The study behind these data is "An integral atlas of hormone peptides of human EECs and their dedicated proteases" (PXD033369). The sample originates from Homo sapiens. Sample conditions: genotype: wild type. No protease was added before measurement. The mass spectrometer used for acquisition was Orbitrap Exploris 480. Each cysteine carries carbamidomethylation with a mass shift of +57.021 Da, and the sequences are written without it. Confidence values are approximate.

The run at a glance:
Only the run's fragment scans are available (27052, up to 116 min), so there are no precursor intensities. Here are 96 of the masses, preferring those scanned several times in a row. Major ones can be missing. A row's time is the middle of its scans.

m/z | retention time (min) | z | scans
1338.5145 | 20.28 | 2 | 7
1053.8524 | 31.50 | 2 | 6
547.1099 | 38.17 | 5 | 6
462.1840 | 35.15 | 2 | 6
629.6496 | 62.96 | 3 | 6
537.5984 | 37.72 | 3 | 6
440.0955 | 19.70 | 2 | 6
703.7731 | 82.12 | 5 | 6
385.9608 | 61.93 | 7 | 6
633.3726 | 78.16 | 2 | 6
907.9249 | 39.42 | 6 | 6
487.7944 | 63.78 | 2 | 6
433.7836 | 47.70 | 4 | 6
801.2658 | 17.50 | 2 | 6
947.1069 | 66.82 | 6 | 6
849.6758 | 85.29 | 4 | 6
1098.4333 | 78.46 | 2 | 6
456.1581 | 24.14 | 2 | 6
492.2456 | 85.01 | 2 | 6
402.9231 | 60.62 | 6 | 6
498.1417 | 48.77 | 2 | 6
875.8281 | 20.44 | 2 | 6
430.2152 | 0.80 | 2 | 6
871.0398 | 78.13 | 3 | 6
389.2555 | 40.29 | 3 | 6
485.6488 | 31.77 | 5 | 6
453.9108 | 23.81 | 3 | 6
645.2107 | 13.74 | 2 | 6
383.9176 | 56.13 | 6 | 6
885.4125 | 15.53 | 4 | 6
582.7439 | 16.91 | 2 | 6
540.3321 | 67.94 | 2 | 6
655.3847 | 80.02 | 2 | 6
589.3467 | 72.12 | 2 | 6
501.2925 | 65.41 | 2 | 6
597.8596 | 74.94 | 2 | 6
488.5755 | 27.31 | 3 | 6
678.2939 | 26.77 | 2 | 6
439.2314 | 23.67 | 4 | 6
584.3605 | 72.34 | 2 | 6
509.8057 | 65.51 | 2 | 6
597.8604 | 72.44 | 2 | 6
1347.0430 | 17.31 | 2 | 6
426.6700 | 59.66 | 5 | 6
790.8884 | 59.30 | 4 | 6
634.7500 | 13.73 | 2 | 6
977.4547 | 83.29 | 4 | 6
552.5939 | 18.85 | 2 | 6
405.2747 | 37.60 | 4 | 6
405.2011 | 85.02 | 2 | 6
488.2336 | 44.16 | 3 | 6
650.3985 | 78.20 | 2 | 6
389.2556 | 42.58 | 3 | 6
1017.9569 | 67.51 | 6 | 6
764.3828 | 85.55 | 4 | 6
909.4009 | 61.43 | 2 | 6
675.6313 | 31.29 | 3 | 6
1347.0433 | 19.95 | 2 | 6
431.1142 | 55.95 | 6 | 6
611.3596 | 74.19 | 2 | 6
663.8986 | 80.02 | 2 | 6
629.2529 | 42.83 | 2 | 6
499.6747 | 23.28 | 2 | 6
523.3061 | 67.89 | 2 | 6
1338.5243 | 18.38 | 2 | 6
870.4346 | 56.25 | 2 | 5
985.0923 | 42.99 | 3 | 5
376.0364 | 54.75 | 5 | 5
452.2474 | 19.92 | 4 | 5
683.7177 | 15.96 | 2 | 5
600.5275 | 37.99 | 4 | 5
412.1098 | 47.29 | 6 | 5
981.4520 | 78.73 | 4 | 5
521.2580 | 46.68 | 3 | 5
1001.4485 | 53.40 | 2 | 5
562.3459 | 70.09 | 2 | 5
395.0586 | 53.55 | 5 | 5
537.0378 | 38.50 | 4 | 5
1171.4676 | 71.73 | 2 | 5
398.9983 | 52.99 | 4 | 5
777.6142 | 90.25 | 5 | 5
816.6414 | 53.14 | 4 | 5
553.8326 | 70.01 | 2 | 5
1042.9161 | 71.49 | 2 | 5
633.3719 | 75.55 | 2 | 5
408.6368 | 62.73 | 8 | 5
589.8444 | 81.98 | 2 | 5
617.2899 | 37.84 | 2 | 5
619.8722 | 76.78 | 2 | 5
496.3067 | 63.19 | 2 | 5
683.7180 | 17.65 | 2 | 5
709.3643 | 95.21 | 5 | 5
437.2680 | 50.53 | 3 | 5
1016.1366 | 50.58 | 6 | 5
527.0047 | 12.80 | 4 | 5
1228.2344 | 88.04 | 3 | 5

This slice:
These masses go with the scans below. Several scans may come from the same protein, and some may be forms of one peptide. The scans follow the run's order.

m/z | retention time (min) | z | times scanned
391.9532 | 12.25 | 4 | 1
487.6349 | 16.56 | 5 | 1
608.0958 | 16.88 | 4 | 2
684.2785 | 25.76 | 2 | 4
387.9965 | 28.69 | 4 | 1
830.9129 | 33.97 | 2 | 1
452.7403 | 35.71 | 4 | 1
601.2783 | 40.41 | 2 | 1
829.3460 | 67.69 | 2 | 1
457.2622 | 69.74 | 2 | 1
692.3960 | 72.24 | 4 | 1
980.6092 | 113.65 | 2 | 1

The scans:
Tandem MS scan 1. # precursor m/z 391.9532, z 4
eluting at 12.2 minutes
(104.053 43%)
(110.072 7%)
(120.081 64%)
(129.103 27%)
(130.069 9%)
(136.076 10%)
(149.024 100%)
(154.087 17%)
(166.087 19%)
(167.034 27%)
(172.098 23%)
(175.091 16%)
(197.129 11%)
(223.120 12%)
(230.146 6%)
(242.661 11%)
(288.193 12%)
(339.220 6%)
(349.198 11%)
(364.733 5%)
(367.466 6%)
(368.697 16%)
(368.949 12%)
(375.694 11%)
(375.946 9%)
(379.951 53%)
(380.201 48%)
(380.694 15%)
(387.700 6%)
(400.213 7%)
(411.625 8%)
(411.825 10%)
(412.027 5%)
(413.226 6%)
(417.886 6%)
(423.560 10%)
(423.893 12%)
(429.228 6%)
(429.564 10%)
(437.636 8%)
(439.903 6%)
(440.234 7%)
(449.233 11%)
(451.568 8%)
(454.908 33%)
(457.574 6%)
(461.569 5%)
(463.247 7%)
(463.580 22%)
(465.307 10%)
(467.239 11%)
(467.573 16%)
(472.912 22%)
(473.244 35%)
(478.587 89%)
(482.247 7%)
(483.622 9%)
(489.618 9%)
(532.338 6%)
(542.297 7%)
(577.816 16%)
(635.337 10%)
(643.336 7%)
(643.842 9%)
Call: none found

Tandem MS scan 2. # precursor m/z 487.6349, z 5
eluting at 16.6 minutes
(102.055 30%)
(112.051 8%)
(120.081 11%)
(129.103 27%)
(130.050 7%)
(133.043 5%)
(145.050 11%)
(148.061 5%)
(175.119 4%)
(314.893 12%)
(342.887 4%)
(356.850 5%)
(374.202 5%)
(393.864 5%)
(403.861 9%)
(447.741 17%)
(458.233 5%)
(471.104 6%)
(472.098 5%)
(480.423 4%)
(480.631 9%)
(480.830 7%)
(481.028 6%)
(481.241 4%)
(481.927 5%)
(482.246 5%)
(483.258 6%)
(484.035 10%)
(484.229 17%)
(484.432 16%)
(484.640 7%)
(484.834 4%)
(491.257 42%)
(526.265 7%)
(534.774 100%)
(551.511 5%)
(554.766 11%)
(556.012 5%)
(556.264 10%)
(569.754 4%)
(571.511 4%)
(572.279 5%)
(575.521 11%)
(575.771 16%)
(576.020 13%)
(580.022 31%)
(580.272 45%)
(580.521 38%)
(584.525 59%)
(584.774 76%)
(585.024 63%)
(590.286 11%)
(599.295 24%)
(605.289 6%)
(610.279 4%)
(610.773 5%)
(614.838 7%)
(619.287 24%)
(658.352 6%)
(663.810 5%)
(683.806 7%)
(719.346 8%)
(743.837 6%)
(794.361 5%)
Call: VDRSNFKTCEESSFCKRQR
Certainty: very high
Runners-up: -
Source protein: Neutral alpha-glucosidase AB (GANAB, Q14697)
Marked peaks:
mz,ion
175.12,y1 +R
374.20,y5++
447.74,y6++ +F
491.26,y7++ +S
534.77,y8++ +S
356.85,y8+++
599.30,y9++ +E
663.81,y10++ +E
743.84,y11++ +C
794.36,y12++ +T
458.23,b4
572.28,b5 +N
719.35,b6 +F
554.77,b9++ +KTC
619.29,b10++ +E
683.81,b11++ +E
482.25,y7-H2O++
526.27,y8-NH3++
590.29,y9-H2O++
610.28,b10-H2O++
610.77,b10-NH3++
484.04,precursor-H2O^5
484.23,precursor-NH3^5
102.06,imm. E
120.08,imm. F
133.04,imm. C(cam)
484.43,precursor-NH3^5 13C

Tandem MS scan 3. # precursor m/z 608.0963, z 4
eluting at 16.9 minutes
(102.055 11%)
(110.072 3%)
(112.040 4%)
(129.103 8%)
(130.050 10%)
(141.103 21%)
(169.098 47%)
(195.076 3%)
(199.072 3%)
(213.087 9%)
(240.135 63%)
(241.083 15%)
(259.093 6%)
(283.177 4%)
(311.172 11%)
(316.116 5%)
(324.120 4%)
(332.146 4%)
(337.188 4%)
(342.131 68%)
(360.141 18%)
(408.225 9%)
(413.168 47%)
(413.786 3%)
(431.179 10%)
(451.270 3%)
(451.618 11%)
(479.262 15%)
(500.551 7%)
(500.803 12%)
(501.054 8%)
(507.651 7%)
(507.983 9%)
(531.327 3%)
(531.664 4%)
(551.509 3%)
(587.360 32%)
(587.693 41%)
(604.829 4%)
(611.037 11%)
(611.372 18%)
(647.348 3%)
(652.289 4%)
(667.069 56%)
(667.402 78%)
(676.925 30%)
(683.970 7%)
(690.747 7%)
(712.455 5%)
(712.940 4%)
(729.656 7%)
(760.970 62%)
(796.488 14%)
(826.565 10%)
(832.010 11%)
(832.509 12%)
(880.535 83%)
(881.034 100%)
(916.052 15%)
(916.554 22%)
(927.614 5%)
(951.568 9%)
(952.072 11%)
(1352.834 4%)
Call: [Acetyl]-SETAPAAPAAPAPAEKTPVKKKAR
Certainty: very high
Runners-up: -
Source protein: Histone H1.4 (H1-4, P10412)
Marked peaks:
mz,ion
826.57,y7
413.79,y7++
927.61,y8 +T
1352.83,y12
676.93,y12++
451.62,y12+++
760.97,y14++ +PA
507.65,y14+++
796.49,y15++ +A
531.33,y15+++
832.01,y16++ +A
880.54,y17++ +P
587.36,y17+++
916.05,y18++ +A
611.04,y18+++
951.57,y19++ +A
667.07,y20+++ +P
690.75,y21+++ +A
130.05,b1 +[Acetyl]-S
259.09,b2 +E
360.14,b3 +T
431.18,b4 +A
241.08,b2-H2O
342.13,b3-H2O
413.17,b4-H2O
652.29,b7-H2O
102.06,a1
332.15,a3
141.10,int. AP-CO
169.10,int. AP
240.14,int. APA
311.17,int. APAA
337.19,int. PAAP
408.23,int. PAAPA
479.26,int. PAAPAA
507.98,y14+++ 13C
531.66,y15+++ 13C
587.69,y17+++ 13C
611.37,y18+++ 13C
667.40,y20+++ 13C
832.51,y16++ 13C
881.03,y17++ 13C
916.55,y18++ 13C
952.07,y19++ 13C

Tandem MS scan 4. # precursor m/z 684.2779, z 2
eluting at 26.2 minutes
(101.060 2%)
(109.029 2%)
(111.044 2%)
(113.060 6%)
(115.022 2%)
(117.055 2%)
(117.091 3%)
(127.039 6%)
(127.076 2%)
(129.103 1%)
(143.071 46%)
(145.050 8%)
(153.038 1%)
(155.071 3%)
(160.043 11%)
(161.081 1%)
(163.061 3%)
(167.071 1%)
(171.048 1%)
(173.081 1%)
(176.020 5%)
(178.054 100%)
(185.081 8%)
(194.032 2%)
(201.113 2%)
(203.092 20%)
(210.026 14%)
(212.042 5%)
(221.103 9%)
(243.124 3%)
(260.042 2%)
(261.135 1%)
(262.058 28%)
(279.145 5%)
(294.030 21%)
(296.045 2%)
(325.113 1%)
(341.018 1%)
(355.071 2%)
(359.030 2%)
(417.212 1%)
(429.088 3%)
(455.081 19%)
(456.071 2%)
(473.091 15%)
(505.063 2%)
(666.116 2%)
Call: no confident match

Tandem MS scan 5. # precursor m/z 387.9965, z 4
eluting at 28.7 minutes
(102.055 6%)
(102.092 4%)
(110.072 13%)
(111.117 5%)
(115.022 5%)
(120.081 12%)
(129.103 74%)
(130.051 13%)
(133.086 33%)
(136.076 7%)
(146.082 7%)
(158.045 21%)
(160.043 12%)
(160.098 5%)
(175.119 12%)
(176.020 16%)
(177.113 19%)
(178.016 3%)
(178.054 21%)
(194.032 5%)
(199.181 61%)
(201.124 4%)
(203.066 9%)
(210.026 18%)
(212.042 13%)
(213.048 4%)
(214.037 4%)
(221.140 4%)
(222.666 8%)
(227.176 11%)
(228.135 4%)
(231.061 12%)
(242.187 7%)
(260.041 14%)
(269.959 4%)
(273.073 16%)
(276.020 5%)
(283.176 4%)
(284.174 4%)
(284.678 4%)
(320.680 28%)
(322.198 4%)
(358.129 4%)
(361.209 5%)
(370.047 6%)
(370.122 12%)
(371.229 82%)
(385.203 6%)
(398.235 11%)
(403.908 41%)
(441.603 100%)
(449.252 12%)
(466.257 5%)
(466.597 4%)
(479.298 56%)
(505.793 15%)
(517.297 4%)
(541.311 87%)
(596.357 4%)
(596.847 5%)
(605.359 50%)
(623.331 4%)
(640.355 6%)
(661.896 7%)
Call: LIIKALKEPPRDR
Certainty: very high
Runners-up: -
Source protein: Large ribosomal subunit protein uL11 (RPL12, P30050)
Marked peaks:
mz,ion
175.12,y1 +R
640.36,y5
320.68,y5++
385.20,y6++ +E
449.25,y7++ +K
505.79,y8++ +L
541.31,y9++ +A
361.21,y9+++
605.36,y10++ +K
403.91,y10+++
661.90,y11++ +I
441.60,y11+++
479.30,y12+++ +I
227.18,b2 +LI
623.33,y5-NH3
596.36,y10-H2O++
596.85,y10-NH3++
199.18,a2
242.19,int. IK
371.23,int. LKE
102.06,imm. E

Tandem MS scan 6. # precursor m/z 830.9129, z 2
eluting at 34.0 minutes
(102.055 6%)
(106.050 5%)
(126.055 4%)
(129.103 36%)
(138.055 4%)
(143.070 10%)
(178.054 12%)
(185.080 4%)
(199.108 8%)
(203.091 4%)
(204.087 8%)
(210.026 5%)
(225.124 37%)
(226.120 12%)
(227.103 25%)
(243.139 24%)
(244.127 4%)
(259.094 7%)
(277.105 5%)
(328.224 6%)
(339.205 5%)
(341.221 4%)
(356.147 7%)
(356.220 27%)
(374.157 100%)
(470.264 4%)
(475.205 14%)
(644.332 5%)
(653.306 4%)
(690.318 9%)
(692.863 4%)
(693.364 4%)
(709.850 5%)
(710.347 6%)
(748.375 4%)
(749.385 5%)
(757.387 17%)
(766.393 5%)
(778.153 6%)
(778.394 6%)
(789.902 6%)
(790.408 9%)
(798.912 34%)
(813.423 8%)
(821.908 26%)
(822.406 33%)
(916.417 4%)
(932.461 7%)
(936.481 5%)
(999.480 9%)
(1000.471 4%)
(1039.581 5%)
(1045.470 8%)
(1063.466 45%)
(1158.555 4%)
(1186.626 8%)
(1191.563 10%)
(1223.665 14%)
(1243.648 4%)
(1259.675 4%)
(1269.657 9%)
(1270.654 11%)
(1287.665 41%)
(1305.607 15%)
Call: [Acetyl]-SLLNKPKSEM[Oxidation]TPEE
Certainty: very high
Runners-up: -
Source protein: Small nuclear ribonucleoprotein Sm D2 (SNRPD2, P62316)
Marked peaks:
mz,ion
277.11,y2 +EE
374.16,y3 +P
475.21,y4 +T
1063.47,y9
1191.56,y10 +K
1305.61,y11 +N
653.31,y11++
709.85,y12++ +L
766.39,y13++ +L
243.14,b2 +[Acetyl]-SL
356.22,b3 +L
470.26,b4 +N
1039.58,b9
1186.63,b10 +M[Oxidation]
1287.67,b11 +T
644.33,b11++
692.86,b12++ +P
757.39,b13++ +E
259.09,y2-H2O
356.15,y3-H2O
1045.47,y9-H2O
225.12,b2-H2O
1223.67,b11-CH4SO
1269.66,b11-H2O
1270.65,b11-NH3
748.38,b13-H2O++
102.06,a1
328.22,a3
1259.68,a11
798.91,precursor-CH4SO++
821.91,precursor-H2O++
822.41,precursor-NH3++
199.11,int. TP
227.10,int. PE
341.22,int. LLN
690.32,int. PKSEM[Oxidation]T
693.36,b12++ 13C
710.35,y12++ 13C

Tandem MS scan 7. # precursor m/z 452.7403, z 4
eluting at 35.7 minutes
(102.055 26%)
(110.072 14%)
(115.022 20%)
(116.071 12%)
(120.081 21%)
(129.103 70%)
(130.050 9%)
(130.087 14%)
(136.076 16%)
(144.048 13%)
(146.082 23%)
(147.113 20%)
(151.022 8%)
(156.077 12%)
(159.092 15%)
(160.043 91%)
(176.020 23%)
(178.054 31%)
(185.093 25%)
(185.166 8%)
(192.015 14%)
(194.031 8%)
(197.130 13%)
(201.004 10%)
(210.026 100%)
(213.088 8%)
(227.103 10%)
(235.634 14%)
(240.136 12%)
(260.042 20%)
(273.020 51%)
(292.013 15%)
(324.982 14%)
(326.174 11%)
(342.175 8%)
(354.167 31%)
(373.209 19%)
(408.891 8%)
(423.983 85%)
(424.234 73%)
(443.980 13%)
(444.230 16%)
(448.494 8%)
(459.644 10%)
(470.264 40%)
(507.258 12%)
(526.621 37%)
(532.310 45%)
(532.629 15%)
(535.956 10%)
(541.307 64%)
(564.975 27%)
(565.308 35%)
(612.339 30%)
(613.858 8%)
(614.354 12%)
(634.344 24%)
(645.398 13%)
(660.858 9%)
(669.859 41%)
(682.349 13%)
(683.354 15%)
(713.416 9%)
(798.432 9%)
Call: DPEKAWGARVVEPPEK
Certainty: very high
Runners-up: -
Source protein: Proline-rich acidic protein 1 (PRAP1, Q96NZ9)
Marked peaks:
mz,ion
147.11,y1 +K
373.21,y3 +PE
470.26,y4 +P
235.63,y4++
541.31,y10++
634.34,y11++ +W
669.86,y12++ +A
798.43,y14++ +EK
532.63,y14+++
564.98,y15+++ +P
423.98,y15++++
213.09,b2 +DP
129.10,y1-H2O
130.09,y1-NH3
660.86,y12-H2O++
227.10,b4-NH3++
185.09,a2
326.17,int. VEP
102.06,imm. E
159.09,imm. W
424.23,y15++++ 13C
565.31,y15+++ 13C

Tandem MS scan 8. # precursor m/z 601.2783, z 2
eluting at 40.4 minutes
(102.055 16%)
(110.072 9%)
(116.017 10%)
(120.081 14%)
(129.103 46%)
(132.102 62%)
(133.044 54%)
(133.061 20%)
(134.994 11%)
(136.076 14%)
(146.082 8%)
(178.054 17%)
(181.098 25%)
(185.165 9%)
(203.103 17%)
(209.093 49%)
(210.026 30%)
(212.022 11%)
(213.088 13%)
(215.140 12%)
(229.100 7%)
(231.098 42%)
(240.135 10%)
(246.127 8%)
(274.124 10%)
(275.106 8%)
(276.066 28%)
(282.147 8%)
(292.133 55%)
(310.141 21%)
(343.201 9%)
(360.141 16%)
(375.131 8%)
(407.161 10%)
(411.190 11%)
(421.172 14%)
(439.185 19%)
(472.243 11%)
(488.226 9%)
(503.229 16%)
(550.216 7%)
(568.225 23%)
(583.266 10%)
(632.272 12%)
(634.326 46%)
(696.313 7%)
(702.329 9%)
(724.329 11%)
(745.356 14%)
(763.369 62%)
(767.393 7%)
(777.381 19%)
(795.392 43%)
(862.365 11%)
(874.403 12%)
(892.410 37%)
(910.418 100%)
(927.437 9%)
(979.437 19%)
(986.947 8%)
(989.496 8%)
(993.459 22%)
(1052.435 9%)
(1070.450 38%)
Call: [Gln->pyro-Glu]-QPTEEKVDCI
Certainty: very high
Runners-up: -
Source protein: N(4)-(beta-N-acetylglucosaminyl)-L-asparaginase (AGA, P20933)
Marked peaks:
mz,ion
132.10,y1 +I
292.13,y2 +C
407.16,y3 +D
634.33,y5 +KV
763.37,y6 +E
892.41,y7 +E
993.46,y8 +T
209.09,b2 +[Gln->pyro-Glu]-QP
310.14,b3 +T
439.19,b4 +E
568.23,b5 +E
795.39,b7 +KV
910.42,b8 +D
1070.45,b9 +C
274.12,y2-H2O
745.36,y6-H2O
874.40,y7-H2O
421.17,b4-H2O
550.22,b5-H2O
777.38,b7-H2O
1052.44,b9-H2O
181.10,a2
282.15,a3
411.19,a4
767.39,a7
203.10,int. TE-CO
213.09,int. TE-H2O
231.10,int. TE
276.07,int. DC
343.20,int. KVD
360.14,int. TEE
472.24,int. EKVD
503.23,int. KVDC
102.06,imm. E
133.04,imm. C(cam)

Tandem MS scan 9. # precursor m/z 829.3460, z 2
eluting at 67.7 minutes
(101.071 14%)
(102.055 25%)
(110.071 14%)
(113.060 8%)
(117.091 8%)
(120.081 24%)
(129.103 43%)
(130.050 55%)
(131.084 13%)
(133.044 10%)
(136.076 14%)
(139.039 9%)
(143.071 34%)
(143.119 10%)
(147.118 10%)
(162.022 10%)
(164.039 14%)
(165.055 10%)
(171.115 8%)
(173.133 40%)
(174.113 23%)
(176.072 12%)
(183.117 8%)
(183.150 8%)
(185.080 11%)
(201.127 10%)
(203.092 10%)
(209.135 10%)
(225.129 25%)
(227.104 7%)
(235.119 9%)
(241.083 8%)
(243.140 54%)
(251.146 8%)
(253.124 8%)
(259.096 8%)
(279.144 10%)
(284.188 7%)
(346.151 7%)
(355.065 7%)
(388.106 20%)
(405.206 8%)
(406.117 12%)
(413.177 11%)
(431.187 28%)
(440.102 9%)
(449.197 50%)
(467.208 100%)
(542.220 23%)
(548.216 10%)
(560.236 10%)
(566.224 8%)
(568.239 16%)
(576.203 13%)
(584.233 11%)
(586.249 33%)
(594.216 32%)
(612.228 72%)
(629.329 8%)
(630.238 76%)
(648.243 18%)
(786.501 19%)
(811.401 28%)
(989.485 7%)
Call: none found

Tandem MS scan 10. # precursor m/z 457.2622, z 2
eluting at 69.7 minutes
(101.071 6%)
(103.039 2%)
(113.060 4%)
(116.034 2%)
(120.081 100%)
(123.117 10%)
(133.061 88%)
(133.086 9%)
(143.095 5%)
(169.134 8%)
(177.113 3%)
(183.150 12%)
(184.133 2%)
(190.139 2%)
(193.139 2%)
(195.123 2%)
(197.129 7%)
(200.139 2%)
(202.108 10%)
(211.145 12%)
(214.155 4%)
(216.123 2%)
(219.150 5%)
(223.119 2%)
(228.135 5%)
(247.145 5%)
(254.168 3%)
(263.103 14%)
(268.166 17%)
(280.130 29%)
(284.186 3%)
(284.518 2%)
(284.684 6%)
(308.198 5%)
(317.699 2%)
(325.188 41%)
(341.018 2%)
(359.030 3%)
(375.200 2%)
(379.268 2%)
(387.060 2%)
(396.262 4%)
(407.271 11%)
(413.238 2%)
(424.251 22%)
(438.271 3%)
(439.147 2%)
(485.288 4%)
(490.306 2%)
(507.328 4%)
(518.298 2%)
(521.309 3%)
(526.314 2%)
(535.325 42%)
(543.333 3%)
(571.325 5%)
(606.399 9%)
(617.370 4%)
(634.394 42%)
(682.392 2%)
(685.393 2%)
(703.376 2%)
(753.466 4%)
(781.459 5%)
Call: PLPVQVFN
Certainty: very high
Runners-up: -
Source protein: COP9 signalosome complex subunit 1 (GPS1, Q13098)
Marked peaks:
mz,ion
133.06,y1 +N
280.13,y2 +F
703.38,y6
211.15,b2 +PL
308.20,b3 +P
535.33,b5 +VQ
634.39,b6 +V
781.46,b7 +F
116.03,y1-NH3
263.10,y2-NH3
518.30,b5-NH3
617.37,b6-NH3
183.15,a2
507.33,a5
606.40,a6
753.47,a7
169.13,int. PV-CO
197.13,int. PV
200.14,int. VQ-CO
219.15,int. VF-CO
228.14,int. VQ
247.15,int. VF
325.19,int. PVQ
438.27,int. LPVQ
571.33,int. PVQVF
101.07,imm. Q
120.08,imm. F

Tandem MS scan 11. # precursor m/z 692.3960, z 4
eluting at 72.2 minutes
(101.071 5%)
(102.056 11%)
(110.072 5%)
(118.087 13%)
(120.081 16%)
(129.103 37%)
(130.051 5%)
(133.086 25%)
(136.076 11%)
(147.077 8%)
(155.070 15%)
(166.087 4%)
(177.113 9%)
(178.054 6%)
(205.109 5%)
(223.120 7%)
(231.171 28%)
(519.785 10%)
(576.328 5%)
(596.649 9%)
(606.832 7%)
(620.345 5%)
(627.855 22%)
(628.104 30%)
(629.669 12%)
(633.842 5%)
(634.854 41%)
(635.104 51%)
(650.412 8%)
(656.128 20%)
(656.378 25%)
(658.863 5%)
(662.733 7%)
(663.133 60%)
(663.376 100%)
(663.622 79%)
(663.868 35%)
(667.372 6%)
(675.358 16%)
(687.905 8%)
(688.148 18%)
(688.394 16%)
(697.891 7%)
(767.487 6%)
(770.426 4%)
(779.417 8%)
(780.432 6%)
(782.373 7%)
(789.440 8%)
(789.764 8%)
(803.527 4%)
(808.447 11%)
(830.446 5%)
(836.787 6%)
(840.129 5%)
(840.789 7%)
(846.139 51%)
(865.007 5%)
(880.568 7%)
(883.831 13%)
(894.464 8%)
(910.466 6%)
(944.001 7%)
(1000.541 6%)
Call: [Gln->pyro-Glu]-QAEKNVEKKIDKYTEVLKTHGLLV
Certainty: very high
Runners-up: -
Source protein: Large ribosomal subunit protein uL13 (RPL13A, P40429)
Marked peaks:
mz,ion
118.09,y1 +V
231.17,y2 +L
767.49,y7
880.57,y8 +L
865.01,y15++
782.37,b7
910.47,b8 +K
519.79,b9++ +K
576.33,b10++ +I
633.84,b11++ +D
697.89,b12++ +K
779.42,b13++ +Y
894.46,b15++ +TE
596.65,b15+++
944.00,b16++ +V
629.67,b16+++
1000.54,b17++ +L
667.37,b17+++
789.44,b20+++ +KTH
846.14,b22+++ +GL
883.83,b23+++ +L
770.43,b13-H2O++
688.15,precursor-NH3++++
101.07,imm. Q
102.06,imm. E
110.07,imm. H
136.08,imm. Y
688.39,precursor-NH3++++ 13C

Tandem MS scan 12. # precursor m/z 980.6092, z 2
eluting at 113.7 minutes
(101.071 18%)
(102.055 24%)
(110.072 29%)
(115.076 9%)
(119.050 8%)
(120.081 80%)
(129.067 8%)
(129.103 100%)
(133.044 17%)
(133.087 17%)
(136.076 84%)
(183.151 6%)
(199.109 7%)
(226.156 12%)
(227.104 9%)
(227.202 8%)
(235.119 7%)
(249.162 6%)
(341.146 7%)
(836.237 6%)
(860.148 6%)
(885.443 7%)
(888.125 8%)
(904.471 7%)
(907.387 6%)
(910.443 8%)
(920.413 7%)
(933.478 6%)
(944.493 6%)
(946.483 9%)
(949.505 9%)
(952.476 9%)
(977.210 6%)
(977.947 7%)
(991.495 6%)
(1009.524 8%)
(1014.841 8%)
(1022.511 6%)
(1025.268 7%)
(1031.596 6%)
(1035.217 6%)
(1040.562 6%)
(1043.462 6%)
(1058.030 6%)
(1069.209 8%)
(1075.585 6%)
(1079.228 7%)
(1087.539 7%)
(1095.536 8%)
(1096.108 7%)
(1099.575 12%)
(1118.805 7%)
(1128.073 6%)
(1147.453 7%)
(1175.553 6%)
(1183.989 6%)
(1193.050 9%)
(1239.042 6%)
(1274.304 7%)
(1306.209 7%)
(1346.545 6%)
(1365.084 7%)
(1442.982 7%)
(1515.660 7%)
Call: no reliable match

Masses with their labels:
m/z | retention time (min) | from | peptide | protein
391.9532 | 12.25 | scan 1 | unlabelled | -
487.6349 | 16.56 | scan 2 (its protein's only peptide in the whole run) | VDRSNFKTCEESSFCKRQR | GANAB (rests on one peptide)
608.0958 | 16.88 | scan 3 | [Acetyl]-SETAPAAPAAPAPAEKTPVKKKAR | H1-4
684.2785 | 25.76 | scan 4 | unlabelled | -
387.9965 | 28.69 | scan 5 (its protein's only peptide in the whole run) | LIIKALKEPPRDR | RPL12 (rests on one peptide)
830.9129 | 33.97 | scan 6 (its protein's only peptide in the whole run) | [Acetyl]-SLLNKPKSEM[Oxidation]TPEE | SNRPD2 (rests on one peptide)
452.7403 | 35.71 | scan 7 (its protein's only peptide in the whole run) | DPEKAWGARVVEPPEK | PRAP1 (rests on one peptide)
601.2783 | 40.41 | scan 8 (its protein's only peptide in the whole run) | [Gln->pyro-Glu]-QPTEEKVDCI | AGA (rests on one peptide)
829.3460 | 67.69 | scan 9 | unlabelled | -
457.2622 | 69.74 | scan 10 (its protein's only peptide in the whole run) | PLPVQVFN | GPS1 (rests on one peptide)
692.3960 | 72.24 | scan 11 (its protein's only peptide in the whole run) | [Gln->pyro-Glu]-QAEKNVEKKIDKYTEVLKTHGLLV | RPL13A (rests on one peptide)
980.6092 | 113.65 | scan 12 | unlabelled | -